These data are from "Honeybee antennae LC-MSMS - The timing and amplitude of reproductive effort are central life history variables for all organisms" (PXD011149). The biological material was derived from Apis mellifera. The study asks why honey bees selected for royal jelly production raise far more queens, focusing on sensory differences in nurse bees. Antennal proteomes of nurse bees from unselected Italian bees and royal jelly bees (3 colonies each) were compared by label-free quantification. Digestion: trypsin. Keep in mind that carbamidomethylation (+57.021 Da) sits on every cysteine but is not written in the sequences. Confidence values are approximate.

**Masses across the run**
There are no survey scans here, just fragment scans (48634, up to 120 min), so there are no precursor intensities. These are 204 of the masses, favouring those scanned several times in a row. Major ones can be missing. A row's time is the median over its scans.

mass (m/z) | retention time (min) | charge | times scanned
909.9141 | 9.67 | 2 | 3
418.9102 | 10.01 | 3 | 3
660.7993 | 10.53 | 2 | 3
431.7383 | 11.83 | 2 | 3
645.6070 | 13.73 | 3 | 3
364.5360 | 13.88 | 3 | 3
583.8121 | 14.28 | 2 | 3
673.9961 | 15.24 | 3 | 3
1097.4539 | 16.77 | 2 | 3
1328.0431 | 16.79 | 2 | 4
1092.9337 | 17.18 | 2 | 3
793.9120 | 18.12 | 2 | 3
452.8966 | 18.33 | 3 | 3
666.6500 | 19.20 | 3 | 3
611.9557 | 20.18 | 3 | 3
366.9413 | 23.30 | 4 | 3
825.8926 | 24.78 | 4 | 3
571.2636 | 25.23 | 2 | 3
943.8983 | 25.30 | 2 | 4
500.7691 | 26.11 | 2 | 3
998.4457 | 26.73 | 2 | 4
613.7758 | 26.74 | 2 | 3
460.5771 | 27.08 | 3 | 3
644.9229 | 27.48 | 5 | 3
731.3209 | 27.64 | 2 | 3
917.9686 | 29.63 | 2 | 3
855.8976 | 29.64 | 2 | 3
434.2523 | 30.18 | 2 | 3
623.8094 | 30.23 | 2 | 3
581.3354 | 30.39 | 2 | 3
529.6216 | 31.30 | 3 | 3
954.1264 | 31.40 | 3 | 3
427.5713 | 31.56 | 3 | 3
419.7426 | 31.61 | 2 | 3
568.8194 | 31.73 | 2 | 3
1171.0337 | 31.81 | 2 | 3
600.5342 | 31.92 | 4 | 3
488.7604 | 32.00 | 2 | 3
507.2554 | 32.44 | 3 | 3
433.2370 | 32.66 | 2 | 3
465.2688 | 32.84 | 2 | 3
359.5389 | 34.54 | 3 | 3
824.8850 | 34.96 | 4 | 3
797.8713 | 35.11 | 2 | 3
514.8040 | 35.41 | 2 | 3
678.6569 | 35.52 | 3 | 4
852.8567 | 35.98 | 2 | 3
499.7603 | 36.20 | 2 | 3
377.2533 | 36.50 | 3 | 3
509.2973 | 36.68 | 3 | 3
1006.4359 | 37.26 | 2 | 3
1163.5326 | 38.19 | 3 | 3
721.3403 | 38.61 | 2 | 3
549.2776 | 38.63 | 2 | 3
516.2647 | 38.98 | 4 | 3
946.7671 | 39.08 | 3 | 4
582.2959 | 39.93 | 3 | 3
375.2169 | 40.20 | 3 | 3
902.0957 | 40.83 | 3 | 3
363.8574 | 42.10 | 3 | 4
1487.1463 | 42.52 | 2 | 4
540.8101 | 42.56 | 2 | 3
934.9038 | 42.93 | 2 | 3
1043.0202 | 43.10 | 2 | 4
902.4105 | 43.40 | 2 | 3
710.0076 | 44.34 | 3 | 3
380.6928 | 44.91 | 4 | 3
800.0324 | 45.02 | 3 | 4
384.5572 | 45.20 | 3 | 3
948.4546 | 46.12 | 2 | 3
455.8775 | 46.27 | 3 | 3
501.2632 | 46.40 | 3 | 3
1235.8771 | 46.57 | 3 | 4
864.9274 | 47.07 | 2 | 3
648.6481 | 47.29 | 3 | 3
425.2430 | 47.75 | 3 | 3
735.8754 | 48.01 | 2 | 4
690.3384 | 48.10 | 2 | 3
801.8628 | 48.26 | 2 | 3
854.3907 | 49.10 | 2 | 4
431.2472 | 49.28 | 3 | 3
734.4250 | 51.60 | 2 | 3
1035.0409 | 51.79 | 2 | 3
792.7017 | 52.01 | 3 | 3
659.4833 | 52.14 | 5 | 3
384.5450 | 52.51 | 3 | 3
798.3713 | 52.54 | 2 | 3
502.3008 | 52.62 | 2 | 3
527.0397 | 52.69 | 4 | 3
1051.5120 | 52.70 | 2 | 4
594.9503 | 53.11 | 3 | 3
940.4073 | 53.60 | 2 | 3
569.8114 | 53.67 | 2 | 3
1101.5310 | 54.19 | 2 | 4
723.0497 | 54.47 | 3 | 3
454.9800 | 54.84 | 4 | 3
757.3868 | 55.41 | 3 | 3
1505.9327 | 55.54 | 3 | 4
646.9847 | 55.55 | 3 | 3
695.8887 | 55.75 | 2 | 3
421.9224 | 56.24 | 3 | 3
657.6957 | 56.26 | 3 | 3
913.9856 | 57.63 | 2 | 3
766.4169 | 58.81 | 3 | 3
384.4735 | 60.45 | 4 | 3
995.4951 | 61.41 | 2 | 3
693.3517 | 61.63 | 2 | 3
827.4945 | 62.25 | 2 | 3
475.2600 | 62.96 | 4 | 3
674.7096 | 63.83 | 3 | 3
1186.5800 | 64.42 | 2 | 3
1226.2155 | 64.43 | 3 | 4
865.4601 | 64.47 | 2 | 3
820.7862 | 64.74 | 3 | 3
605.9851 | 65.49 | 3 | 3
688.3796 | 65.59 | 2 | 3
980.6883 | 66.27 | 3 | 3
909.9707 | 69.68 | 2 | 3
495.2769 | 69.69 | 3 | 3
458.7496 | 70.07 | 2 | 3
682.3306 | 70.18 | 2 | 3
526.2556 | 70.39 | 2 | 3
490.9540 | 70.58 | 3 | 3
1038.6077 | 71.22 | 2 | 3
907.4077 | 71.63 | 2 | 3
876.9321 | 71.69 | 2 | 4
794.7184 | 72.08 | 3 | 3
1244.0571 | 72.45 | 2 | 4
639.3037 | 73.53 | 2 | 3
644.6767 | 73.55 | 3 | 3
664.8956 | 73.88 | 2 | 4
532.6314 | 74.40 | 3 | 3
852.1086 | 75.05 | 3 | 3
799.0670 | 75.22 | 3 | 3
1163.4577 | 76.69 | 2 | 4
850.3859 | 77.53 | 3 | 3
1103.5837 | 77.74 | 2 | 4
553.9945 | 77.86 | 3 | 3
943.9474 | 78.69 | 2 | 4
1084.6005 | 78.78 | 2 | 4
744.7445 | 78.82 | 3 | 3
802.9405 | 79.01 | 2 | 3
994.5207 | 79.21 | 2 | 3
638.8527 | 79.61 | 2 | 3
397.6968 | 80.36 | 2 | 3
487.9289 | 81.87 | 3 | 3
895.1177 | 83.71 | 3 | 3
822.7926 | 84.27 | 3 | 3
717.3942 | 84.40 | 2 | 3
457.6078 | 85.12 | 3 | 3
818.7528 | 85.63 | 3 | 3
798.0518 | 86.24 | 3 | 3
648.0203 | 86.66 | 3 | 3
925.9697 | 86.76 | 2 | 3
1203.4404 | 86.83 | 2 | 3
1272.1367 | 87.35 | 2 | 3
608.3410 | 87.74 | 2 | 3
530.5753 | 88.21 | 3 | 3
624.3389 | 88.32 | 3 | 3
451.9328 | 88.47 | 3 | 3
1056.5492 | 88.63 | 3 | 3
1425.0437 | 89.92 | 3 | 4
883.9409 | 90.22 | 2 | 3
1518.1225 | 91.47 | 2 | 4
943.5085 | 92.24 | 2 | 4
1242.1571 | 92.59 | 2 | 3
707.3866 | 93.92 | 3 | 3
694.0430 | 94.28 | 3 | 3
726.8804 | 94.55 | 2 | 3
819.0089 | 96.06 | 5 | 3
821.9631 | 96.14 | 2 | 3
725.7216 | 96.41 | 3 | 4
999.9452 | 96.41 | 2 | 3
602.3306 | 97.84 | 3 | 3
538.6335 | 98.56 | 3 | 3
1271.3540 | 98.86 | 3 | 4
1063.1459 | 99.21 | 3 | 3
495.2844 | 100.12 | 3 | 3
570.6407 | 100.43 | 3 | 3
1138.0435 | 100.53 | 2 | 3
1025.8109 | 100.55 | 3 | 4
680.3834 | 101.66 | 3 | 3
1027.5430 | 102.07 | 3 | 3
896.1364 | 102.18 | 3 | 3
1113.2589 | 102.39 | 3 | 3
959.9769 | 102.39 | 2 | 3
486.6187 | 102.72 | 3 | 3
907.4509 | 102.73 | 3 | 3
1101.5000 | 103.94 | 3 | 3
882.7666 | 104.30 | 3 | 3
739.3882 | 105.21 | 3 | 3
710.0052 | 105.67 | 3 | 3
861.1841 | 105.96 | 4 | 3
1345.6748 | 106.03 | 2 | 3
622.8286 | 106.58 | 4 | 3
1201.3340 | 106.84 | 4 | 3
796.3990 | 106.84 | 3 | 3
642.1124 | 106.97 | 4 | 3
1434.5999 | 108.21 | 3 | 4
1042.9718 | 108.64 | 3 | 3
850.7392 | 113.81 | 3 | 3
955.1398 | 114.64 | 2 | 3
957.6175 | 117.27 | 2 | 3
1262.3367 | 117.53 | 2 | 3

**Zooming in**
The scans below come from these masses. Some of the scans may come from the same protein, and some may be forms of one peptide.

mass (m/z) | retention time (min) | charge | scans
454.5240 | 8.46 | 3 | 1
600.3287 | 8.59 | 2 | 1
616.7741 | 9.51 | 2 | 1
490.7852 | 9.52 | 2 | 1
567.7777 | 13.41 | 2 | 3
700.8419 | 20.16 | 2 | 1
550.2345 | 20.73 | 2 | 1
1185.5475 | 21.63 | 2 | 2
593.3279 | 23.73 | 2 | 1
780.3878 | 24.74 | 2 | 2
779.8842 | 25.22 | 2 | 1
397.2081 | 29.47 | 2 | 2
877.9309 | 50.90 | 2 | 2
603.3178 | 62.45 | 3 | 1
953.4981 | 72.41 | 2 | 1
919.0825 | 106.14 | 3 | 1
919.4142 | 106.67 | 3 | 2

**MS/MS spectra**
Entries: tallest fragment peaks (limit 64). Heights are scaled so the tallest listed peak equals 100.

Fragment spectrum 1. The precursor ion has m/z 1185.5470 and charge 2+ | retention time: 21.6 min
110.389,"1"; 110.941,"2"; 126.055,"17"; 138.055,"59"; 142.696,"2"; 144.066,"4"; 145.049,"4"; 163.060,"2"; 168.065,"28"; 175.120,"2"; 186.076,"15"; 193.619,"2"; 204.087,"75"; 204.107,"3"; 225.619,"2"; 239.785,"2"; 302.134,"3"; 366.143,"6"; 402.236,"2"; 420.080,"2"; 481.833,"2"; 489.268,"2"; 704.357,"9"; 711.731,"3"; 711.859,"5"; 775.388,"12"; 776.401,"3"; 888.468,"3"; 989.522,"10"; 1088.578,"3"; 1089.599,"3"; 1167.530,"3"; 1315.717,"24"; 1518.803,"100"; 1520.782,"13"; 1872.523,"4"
Best match: IN(HexNAc2Hex4)VTLASQQVDK - 90%
From: Laminin subunit gamma-1 (LOC409474, A0A7M7MQZ9)
Peak assignments: 138.055 ox HexNAc fragment | 144.066 ox HexNAc fragment | 168.065 ox HexNAc-2H2O | 186.076 ox HexNAc-H2O | 204.087 ox HexNAc | 366.143 ox HexHexNAc | 489.268 y4 | 704.357 y6 | 775.388 y7 | 888.468 y8 | 989.522 y9 | 1088.578 y10 | 1315.717 Y0 | 1518.803 Y1

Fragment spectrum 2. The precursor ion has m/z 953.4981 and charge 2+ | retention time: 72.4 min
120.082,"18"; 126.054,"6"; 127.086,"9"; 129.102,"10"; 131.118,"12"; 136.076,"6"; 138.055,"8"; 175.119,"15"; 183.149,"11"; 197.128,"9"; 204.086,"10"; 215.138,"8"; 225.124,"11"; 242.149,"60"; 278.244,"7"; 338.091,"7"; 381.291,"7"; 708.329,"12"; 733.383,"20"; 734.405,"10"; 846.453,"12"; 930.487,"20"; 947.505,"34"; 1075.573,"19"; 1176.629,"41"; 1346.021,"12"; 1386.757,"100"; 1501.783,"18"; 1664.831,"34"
Best match: LQYDPLTQTISATALDR - 99%
From: Laminin subunit gamma-1 (LOC409474, A0A7M7MQZ9)
Peak assignments: 136.076 immonium Y | 175.119 y1 | 197.128 internal LT-H2O | 215.138 internal LT | 225.124 b2-NH3 | 242.149 b2 | 733.383 y7 | 930.487 y9-NH3 | 947.505 y9 | 1075.573 y10 | 1176.629 y11 | 1386.757 y13 | 1501.783 y14

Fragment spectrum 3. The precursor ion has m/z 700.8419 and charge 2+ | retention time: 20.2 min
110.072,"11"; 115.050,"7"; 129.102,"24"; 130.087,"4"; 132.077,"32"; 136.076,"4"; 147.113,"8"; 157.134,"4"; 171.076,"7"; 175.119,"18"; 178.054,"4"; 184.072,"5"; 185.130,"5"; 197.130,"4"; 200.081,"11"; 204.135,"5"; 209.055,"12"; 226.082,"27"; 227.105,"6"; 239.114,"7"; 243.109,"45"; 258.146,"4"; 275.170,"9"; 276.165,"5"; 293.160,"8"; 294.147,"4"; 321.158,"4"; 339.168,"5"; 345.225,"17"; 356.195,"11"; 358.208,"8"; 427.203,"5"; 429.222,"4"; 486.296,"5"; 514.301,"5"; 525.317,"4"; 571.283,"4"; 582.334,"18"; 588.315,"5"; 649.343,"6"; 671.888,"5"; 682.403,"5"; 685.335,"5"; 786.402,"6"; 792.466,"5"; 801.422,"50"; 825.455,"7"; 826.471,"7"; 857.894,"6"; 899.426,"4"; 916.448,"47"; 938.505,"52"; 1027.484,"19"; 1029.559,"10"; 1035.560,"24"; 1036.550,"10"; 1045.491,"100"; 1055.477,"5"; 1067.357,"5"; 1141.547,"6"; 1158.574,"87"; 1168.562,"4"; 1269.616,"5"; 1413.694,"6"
Best match: NQIEDVNNEGLR - 99%
From: Laminin subunit gamma-1 (LOC409474, A0A7M7MQZ9)
Peak assignments: 175.119 y1 | 226.082 b2-NH3 | 243.109 b2 | 339.168 b3-NH3 | 345.225 y3 | 356.195 b3 | 571.283 y5-NH3 | 588.315 y5 | 801.422 y7 | 899.426 y8-NH3 | 916.448 y8 | 1027.484 y9-H2O | 1045.491 y9 | 1141.547 y10-NH3 | 1158.574 y10 | 1269.616 y11-NH3

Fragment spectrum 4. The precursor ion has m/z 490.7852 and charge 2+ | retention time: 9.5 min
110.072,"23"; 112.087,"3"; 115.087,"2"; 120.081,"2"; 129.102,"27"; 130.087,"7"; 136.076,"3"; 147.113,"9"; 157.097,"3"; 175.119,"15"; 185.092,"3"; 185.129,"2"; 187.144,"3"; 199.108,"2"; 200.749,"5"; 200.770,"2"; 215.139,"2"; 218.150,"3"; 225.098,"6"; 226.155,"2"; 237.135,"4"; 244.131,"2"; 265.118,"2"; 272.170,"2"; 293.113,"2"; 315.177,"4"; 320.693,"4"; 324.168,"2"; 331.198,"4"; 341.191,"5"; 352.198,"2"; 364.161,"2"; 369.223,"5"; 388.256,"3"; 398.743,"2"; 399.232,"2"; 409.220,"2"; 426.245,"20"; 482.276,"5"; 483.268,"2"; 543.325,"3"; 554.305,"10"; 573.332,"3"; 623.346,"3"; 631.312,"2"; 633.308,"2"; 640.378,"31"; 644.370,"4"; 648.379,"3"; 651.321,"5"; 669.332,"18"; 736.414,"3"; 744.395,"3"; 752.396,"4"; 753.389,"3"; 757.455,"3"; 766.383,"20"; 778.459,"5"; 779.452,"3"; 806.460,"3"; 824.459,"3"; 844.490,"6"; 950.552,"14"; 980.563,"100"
Best match: SPRPPISAR - 99%
From: Beta-parvin (409755, A0A7M7R646)
Peak assignments: 112.087 immonium R-NH3 | 157.097 a2 | 175.119 y1 | 185.092 b2 | 315.177 y3-H2O | 320.693 y6^2+ | 324.168 b3-NH3 | 341.191 b3 | 398.743 y7^2+ | 482.276 precursor-NH3^2+ | 543.325 y5 | 623.346 y6-NH3 | 640.378 y6 | 648.379 b6 | 778.459 a8 | 779.452 y7-NH3 | 806.460 b8 | 980.563 precursor

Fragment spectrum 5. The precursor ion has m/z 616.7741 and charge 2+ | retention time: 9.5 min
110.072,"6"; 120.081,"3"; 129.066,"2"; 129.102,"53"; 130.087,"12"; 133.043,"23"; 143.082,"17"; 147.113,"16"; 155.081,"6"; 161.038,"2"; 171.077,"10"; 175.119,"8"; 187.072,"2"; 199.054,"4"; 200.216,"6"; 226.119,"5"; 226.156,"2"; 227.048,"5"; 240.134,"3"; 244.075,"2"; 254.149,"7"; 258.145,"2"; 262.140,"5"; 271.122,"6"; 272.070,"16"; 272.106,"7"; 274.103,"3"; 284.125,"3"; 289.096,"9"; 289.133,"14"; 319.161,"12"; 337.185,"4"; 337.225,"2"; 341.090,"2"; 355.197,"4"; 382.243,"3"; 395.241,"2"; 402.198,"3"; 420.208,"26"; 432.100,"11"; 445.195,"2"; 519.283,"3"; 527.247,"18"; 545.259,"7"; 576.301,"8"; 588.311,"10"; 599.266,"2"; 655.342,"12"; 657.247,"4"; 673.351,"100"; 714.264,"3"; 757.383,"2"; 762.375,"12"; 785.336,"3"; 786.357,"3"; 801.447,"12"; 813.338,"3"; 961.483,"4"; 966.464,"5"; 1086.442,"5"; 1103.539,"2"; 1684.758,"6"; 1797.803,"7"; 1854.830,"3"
Best match: CQ(-nh3)CKPGVTGDK - 90%
From: Laminin subunit gamma-1 (LOC409474, A0A7M7MQZ9)
Peak assignments: 129.102 y1-H2O | 130.087 y1-NH3 | 133.043 a1 | 147.113 y1 | 155.081 internal PG | 226.156 internal KP | 240.134 internal GVT-H2O | 244.075 a2 | 254.149 internal PGV | 258.145 internal GVT | 262.140 y2 | 272.070 b2 | 274.103 internal TGD | 289.133 internal CK | 319.161 y3 | 355.197 internal PGVT | 382.243 internal KPGV | 402.198 y4-H2O | 420.208 y4 | 432.100 b3 | 519.283 y5 | 527.247 internal PGVTGD | 576.301 y6 | 655.342 y7-H2O | 657.247 b5 | 673.351 y7 | 714.264 b6 | 801.447 y8 | 813.338 b7 | 961.483 y9 | 1086.442 b10

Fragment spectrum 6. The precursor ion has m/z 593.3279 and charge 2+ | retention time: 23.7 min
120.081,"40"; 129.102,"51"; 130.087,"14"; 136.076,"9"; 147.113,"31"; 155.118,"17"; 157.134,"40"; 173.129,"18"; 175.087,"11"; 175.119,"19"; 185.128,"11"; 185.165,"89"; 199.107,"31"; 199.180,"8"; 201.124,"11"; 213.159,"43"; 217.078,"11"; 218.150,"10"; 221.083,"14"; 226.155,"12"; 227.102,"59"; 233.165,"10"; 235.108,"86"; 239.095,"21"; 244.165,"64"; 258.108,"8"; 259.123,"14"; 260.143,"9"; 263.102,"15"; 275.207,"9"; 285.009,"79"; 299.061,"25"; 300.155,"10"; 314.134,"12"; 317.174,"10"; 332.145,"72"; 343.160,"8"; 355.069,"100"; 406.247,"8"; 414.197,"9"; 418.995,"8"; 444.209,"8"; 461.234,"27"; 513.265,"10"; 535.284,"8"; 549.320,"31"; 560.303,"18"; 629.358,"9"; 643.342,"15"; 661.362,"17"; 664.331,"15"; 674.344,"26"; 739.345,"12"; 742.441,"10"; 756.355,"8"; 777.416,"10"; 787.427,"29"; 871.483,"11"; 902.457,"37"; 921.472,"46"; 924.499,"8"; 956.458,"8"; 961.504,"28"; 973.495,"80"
Best match: VLADLNVNEAK - 99%
From: Laminin subunit gamma-1 (LOC409474, A0A7M7MQZ9)
Peak assignments: 129.102 y1-H2O | 130.087 y1-NH3 | 147.113 y1 | 185.165 a2 | 201.124 y2-NH3 | 213.159 b2 | 218.150 y2 | 300.155 internal LAD | 343.160 internal DLN | 414.197 internal ADLN | 444.209 y4-NH3 | 461.234 y4 | 535.284 y10-NH3^2+ | 560.303 y5 | 674.344 y6 | 787.427 y7 | 902.457 y8 | 956.458 y9-NH3 | 973.495 y9
Likely also present: DFGSIEEMKK, 2+, precursor 592.29. Ions: 263.102 b2 | 275.207 y2 | 406.247 y3 | 664.331 y5 | 777.416 y6 | 921.472 y8

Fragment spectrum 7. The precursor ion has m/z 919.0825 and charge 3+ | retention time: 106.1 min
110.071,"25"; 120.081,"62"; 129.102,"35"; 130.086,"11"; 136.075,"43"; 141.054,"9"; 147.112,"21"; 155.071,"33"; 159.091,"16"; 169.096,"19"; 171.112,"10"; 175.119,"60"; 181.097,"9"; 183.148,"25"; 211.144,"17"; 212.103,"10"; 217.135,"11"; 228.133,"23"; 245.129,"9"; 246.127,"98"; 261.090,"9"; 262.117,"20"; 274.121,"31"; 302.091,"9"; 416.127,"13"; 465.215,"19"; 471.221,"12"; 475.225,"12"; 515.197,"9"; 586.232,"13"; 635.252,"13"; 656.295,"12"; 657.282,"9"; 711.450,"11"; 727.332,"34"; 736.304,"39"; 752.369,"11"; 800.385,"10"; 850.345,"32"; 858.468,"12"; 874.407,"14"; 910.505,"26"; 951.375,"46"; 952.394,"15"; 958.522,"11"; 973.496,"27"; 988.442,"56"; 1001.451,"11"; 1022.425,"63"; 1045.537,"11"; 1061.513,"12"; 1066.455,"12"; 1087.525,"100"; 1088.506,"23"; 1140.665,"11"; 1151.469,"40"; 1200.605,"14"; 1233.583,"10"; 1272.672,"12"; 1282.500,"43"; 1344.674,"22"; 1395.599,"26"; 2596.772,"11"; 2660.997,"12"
Best match: CIPPFENAAFNVLMEATNTCGQDR - 90%
From: Laminin subunit gamma-1 (LOC409474, A0A7M7MQZ9)
Peak assignments: 120.081 immonium F | 175.119 y1 | 246.127 a2 | 274.121 b2 | 471.221 internal PPFE | 475.225 y4 | 635.252 y5 | 736.304 y6 | 850.345 y7 | 1022.425 y9 | 1151.469 y10 | 1282.500 y11 | 1395.599 y12

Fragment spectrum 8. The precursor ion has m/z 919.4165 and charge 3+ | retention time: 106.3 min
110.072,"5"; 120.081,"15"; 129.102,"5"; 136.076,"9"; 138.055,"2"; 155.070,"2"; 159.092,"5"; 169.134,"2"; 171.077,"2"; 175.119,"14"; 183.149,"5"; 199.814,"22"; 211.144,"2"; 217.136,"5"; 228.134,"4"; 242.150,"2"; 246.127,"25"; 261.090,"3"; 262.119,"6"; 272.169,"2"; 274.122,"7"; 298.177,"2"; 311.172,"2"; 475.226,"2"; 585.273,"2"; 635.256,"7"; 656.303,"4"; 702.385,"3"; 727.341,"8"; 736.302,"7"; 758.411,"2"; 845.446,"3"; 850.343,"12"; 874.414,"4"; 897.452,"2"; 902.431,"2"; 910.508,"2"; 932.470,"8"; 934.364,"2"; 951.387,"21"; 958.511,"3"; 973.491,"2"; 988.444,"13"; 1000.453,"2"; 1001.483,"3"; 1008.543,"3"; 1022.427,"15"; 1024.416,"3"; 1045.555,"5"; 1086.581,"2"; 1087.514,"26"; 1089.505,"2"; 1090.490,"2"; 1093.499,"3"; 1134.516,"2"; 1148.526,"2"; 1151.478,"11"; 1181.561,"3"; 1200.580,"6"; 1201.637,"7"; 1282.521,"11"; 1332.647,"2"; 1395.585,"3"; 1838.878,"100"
Best match: CIPPFENAAFNVLMEATNTCGQDR as its M+1 isotope - 98%
From: Laminin subunit gamma-1 (LOC409474, A0A7M7MQZ9)
Peak assignments: 120.081 immonium F | 175.119 y1 | 246.127 a2 | 274.122 b2 | 475.226 y4 | 635.256 y5 | 656.303 internal PPFENA | 736.302 y6 | 850.343 y7 | 934.364 y8-NH3 | 951.387 y8 | 1000.453 b9 | 1022.427 y9 | 1151.478 y10 | 1282.521 y11 | 1395.585 y12

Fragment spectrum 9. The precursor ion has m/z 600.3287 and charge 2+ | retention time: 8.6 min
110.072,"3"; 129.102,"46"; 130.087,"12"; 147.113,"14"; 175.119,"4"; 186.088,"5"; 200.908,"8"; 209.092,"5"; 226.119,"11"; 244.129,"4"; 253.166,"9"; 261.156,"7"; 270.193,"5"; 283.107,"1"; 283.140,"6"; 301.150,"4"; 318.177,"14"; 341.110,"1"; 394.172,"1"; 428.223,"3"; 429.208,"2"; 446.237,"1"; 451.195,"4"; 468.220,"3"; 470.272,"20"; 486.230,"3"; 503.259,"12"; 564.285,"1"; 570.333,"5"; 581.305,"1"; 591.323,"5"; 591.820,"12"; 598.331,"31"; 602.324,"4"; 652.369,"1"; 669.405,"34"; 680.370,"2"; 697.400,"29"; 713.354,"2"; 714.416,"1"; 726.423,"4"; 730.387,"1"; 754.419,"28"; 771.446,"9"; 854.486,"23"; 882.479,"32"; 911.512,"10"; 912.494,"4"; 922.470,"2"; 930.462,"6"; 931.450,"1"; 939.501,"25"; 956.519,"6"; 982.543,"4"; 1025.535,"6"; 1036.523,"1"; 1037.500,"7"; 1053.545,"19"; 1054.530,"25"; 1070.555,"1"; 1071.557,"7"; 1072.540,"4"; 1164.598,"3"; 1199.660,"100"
Best match: LRAEQVGQGNK - 99%
From: Laminin subunit gamma-1 (LOC409474, A0A7M7MQZ9)
Peak assignments: 129.102 y1-H2O | 130.087 y1-NH3 | 147.113 y1 | 186.088 internal GQ | 244.129 y2-NH3 | 253.166 b2-NH3 | 261.156 y2 | 270.193 b2 | 301.150 y3-NH3 | 318.177 y3 | 428.223 y4-H2O | 429.208 y4-NH3 | 446.237 y4 | 470.272 b4 | 486.230 y5-NH3 | 503.259 y5 | 570.333 a5 | 581.305 b5-NH3 | 591.323 precursor-H2O^2+ | 591.820 precursor-NH3^2+ | 598.331 b5 | 602.324 y6 | 669.405 a6 | 680.370 b6-NH3 | 697.400 b6 | 713.354 y7-NH3 | 726.423 a7 | 730.387 y7 | 754.419 b7 | 854.486 a8 | 882.479 b8 | 911.512 a9 | 922.470 b9-NH3 | 930.462 y9 | 939.501 b9 | 1036.523 b10-NH3 | 1053.545 b10

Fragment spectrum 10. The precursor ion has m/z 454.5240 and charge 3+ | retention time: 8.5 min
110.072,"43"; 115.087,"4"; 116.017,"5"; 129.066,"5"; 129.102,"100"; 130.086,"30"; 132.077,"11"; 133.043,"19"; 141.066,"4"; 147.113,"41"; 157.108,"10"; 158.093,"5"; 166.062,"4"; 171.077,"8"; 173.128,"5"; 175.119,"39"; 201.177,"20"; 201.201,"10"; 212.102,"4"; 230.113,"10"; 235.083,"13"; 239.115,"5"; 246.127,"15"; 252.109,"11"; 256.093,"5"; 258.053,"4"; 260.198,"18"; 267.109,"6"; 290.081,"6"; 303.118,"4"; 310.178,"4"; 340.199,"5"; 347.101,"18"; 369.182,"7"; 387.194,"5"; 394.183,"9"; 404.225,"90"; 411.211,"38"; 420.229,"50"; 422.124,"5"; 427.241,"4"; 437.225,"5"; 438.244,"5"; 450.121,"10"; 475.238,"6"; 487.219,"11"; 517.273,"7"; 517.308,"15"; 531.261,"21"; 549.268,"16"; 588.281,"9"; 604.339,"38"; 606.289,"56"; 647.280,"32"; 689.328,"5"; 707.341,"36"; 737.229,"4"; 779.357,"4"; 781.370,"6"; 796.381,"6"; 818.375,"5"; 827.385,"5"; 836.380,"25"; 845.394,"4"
Best match: NCNHETGECLK - 99%
From: Laminin subunit gamma-1 (LOC409474, A0A7M7MQZ9)
Peak assignments: 110.072 immonium H | 129.102 y1-H2O | 130.086 y1-NH3 | 133.043 immonium C(cam) | 147.113 y1 | 258.053 b2-NH3 | 260.198 y2 | 347.101 internal GEC | 420.229 y3 | 487.219 y8^2+ | 531.261 y4-H2O | 549.268 y4 | 588.281 y5-H2O | 606.289 y5 | 689.328 y6-H2O | 707.341 y6 | 818.375 y7-H2O | 836.380 y7

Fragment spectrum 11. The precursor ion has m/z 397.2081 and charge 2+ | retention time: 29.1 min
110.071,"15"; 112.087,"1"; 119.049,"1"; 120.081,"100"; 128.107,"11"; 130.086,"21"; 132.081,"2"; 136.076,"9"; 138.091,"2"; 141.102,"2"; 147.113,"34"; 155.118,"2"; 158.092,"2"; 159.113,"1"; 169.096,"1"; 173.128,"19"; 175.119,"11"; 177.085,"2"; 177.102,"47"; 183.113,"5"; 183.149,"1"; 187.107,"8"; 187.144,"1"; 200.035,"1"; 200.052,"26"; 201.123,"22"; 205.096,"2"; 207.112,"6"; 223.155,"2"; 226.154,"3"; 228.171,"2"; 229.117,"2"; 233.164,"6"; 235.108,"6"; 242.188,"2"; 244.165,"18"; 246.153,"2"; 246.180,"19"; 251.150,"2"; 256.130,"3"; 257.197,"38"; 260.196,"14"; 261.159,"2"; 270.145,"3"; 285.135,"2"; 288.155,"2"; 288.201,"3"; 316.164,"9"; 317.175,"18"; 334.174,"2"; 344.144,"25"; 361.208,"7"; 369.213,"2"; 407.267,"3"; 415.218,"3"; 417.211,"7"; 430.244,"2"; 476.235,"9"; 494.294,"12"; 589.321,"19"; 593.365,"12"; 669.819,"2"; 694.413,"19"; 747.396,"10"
Best match: GFLDDVK - 98%
From: Laminin subunit gamma-1 (LOC409474, A0A7M7MQZ9)
Peak assignments: 120.081 immonium F | 130.086 y1-NH3 | 147.113 y1 | 177.102 a2 | 205.096 b2 | 228.171 y2-H2O | 246.180 y2 | 344.144 internal LDD | 361.208 y3 | 476.235 y4 | 589.321 y5

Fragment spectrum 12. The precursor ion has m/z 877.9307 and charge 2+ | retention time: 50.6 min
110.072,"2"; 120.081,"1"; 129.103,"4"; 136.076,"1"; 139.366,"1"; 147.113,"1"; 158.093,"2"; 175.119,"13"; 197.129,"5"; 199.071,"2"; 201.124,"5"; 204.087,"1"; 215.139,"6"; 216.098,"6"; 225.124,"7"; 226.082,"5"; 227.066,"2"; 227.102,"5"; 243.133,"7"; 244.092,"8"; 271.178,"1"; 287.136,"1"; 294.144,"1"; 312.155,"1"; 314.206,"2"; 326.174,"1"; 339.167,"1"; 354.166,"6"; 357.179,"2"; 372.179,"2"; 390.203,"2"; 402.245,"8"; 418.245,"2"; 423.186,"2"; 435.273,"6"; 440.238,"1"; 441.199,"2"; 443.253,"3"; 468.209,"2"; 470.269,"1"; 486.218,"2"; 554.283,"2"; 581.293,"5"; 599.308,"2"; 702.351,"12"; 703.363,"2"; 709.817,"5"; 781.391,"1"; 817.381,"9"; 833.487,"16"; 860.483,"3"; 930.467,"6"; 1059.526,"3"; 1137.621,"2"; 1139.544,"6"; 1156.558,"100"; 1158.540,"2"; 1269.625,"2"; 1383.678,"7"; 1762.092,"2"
Best match: ELENLPEIDNADLNR - 99%
From: Laminin subunit gamma-1 (LOC409474, A0A7M7MQZ9)
Peak assignments: 158.093 y1-NH3 | 175.119 y1 | 215.139 a2 | 216.098 internal EN-CO | 225.124 b2-H2O | 226.082 internal EN-H2O | 227.102 internal PE | 243.133 b2 | 244.092 internal EN | 339.167 internal LEN-H2O | 354.166 b3-H2O | 357.179 internal LEN | 372.179 b3 | 402.245 y3 | 468.209 b4-H2O | 486.218 b4 | 581.293 b5-H2O | 599.308 b5 | 702.351 y6 | 817.381 y7 | 930.467 y8 | 1059.526 y9 | 1139.544 y10-NH3 | 1156.558 y10 | 1269.625 y11 | 1383.678 y12

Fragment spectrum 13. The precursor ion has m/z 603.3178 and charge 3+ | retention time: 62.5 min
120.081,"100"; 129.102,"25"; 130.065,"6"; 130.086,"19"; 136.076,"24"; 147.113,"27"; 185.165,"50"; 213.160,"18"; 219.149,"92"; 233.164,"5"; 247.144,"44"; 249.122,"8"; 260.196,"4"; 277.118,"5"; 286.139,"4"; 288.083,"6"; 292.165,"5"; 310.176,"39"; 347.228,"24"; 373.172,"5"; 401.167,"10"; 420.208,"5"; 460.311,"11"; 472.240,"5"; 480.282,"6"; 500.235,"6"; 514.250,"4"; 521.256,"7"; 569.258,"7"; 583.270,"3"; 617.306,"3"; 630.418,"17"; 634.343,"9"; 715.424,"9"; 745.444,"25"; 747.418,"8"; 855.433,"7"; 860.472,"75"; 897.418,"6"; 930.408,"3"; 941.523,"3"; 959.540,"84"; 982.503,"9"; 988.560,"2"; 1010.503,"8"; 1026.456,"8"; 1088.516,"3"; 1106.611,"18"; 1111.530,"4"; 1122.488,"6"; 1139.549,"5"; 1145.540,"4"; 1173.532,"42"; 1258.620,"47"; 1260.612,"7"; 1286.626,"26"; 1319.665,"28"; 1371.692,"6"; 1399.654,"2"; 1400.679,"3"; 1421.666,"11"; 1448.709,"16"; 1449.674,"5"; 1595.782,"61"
Best match: VLFESPRPESWGIYK - 90%
From: Laminin subunit gamma-1 (LOC409474, A0A7M7MQZ9)
Peak assignments: 120.081 immonium F | 129.102 y1-H2O | 130.086 y1-NH3 | 136.076 immonium Y | 147.113 y1 | 185.165 a2 | 213.160 b2 | 292.165 y2-H2O | 310.176 y2 | 480.282 y4 | 1319.665 y11 | 1448.709 y12 | 1595.782 y13
Likely also present: VFVDDGLISLK, 2+, precursor 603.34. Ions: 247.144 b2 | 260.196 y2 | 347.228 y3 | 460.311 y4 | 630.418 y6 | 745.444 y7 | 860.472 y8 | 959.540 y9 | 1106.611 y10

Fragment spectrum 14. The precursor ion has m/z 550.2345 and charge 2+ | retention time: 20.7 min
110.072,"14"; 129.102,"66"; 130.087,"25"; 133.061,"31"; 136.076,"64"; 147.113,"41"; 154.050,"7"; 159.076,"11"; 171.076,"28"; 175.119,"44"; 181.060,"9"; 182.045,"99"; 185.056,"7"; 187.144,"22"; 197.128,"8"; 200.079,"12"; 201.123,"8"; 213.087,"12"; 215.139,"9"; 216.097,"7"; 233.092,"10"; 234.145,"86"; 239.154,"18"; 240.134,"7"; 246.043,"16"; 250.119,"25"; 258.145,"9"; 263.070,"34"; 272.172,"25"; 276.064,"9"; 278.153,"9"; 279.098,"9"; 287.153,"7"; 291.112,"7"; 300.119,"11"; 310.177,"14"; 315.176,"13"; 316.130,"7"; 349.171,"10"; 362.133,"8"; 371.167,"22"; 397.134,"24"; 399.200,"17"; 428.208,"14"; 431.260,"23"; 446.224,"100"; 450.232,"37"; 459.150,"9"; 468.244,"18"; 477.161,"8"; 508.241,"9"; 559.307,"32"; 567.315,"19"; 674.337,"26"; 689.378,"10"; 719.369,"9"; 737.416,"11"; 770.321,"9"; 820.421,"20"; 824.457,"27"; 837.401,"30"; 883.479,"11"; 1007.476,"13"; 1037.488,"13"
Best match: DM(ox)YDLPDSK - 99%
From: Laminin subunit gamma-1 (LOC409474, A0A7M7MQZ9)
Peak assignments: 129.102 y1-H2O | 130.087 y1-NH3 | 136.076 immonium Y | 147.113 y1 | 234.145 y2 | 263.070 b2 | 300.119 internal PDS | 349.171 y3 | 362.133 b3-CH4SO | 446.224 y4 | 477.161 b4-CH4SO | 559.307 y5 | 674.337 y6 | 837.401 y7

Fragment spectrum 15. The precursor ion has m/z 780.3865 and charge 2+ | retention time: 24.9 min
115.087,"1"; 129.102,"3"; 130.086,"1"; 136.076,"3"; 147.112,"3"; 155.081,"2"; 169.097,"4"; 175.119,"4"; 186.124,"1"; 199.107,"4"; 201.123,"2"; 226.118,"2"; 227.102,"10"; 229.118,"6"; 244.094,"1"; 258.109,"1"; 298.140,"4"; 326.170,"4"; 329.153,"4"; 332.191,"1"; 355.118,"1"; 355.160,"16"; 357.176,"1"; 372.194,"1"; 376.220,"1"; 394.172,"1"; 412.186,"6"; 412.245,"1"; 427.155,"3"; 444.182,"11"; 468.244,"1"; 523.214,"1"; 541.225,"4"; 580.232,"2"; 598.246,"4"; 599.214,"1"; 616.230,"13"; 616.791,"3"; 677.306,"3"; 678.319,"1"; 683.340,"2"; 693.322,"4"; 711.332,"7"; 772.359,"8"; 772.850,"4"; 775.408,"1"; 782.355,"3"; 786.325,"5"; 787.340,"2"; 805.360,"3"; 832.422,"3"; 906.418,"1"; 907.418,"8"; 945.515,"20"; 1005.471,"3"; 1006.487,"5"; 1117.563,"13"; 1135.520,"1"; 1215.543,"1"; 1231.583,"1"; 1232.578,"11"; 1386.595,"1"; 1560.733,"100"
Best match: LDVPEVTQSEEGQK as its M+1 isotope - 90%
From: Beta-parvin (409755, A0A7M7R646)
Peak assignments: 129.102 y1-H2O | 130.086 y1-NH3 | 147.112 y1 | 201.123 a2 | 229.118 b2 | 332.191 y3 | 677.306 y6 | 805.360 y7 | 906.418 y8 | 907.418 y8 M+1 | 1005.471 y9 | 1231.583 y11 | 1232.578 y11 M+1

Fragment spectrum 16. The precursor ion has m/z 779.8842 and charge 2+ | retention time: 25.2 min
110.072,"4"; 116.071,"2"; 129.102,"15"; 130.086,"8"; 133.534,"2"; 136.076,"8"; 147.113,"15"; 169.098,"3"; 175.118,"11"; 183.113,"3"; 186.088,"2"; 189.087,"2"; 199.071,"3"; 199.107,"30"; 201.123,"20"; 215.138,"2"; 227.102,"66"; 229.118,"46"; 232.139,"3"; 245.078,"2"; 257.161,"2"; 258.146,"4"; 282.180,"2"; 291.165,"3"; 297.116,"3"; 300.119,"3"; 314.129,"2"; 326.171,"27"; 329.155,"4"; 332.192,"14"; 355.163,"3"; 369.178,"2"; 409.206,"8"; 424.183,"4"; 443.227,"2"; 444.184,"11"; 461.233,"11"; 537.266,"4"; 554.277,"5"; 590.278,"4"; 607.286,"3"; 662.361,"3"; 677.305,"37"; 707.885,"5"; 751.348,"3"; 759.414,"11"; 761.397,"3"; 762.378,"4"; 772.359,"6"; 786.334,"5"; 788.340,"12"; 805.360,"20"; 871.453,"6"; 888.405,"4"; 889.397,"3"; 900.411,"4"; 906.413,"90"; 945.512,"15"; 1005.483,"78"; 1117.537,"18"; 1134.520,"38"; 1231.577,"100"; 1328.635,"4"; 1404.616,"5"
Best match: LDVPEVTQSEEGQK - 99%
From: Beta-parvin (409755, A0A7M7R646)
Peak assignments: 129.102 y1-H2O | 130.086 y1-NH3 | 147.113 y1 | 186.088 internal GQ | 199.107 internal PE-CO | 201.123 a2 | 227.102 internal PE | 229.118 b2 | 257.161 y2-H2O | 258.146 y2-NH3 | 326.171 internal VPE | 332.192 y3 | 443.227 y4-H2O | 461.233 y4 | 554.277 b5 | 590.278 y5 | 607.286 y11-H2O^2+ | 677.305 y6 | 788.340 y7-NH3 | 805.360 y7 | 888.405 y8-H2O | 889.397 y8-NH3 | 906.413 y8 | 1005.483 y9 | 1134.520 y10 | 1231.577 y11

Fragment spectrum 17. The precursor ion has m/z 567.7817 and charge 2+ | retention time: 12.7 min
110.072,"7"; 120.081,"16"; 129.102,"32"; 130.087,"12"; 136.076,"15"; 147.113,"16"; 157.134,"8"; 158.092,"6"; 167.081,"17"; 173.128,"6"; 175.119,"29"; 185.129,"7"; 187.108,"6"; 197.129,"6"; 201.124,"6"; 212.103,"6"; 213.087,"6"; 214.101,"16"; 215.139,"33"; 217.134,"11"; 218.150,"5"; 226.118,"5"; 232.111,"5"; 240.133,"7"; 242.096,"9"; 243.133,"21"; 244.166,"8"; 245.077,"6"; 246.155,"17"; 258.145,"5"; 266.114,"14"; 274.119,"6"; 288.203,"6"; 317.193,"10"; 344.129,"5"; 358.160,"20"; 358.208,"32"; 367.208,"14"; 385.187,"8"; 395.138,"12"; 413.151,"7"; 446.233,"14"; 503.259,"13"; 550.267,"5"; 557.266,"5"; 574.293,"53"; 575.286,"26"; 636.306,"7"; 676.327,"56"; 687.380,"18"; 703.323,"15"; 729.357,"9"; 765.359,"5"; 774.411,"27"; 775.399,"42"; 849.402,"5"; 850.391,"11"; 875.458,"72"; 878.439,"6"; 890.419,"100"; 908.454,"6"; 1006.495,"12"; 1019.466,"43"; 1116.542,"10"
Best match: QMTSIAQEAR - 99%
From: Laminin subunit gamma-1 (LOC409474, A0A7M7MQZ9)
Peak assignments: 158.092 y1-NH3 | 175.119 y1 | 232.111 a2 | 242.096 b2-H2O | 246.155 y2 | 344.129 b3-NH3 | 503.259 y4 | 557.266 y5-NH3 | 574.293 y5 | 687.380 y6 | 774.411 y7 | 875.458 y8 | 1006.495 y9

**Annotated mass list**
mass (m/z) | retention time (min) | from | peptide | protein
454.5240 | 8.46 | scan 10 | NCNHETGECLK | Laminin subunit gamma-1 (A0A7M7MQZ9)
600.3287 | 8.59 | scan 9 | LRAEQVGQGNK | Laminin subunit gamma-1 (A0A7M7MQZ9)
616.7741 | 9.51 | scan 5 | CQ(-nh3)CKPGVTGDK | Laminin subunit gamma-1 (A0A7M7MQZ9)
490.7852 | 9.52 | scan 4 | SPRPPISAR | Beta-parvin (A0A7M7R646)
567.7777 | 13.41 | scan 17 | QMTSIAQEAR | Laminin subunit gamma-1 (A0A7M7MQZ9)
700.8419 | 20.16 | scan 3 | NQIEDVNNEGLR | Laminin subunit gamma-1 (A0A7M7MQZ9)
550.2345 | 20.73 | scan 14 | DM(ox)YDLPDSK | Laminin subunit gamma-1 (A0A7M7MQZ9)
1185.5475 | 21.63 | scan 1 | IN(HexNAc2Hex4)VTLASQQVDK | Laminin subunit gamma-1 (A0A7M7MQZ9)
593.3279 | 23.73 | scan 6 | VLADLNVNEAK | Laminin subunit gamma-1 (A0A7M7MQZ9)
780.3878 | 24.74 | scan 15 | LDVPEVTQSEEGQK as its M+1 isotope | Beta-parvin (A0A7M7R646)
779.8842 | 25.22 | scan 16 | LDVPEVTQSEEGQK | Beta-parvin (A0A7M7R646)
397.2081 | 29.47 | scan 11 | GFLDDVK | Laminin subunit gamma-1 (A0A7M7MQZ9)
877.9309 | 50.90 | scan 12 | ELENLPEIDNADLNR | Laminin subunit gamma-1 (A0A7M7MQZ9)
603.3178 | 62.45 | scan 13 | VLFESPRPESWGIYK | Laminin subunit gamma-1 (A0A7M7MQZ9)
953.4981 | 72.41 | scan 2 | LQYDPLTQTISATALDR | Laminin subunit gamma-1 (A0A7M7MQZ9)
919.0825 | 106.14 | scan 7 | CIPPFENAAFNVLMEATNTCGQDR | Laminin subunit gamma-1 (A0A7M7MQZ9)
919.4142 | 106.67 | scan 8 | CIPPFENAAFNVLMEATNTCGQDR as its M+1 isotope | Laminin subunit gamma-1 (A0A7M7MQZ9)

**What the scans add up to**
- Scans 1, 2, 3, 5, 6, 7, 8, 9, 10, 11, 12, 13, 14 and 17: 13 peptides of Laminin subunit gamma-1 (LOC409474, A0A7M7MQZ9). These scans cover residues 54-77, 149-163, 183-191, 418-428, 542-558, 671-677, 843-853, 1177-1208, 1297-1308, 1514-1525 and 1536-1550 of its 1621 residues.
- Scans 4, 15 and 16: 2 peptides of Beta-parvin (409755, A0A7M7R646). These scans cover residues 8-16 and 135-148 of its 365 residues.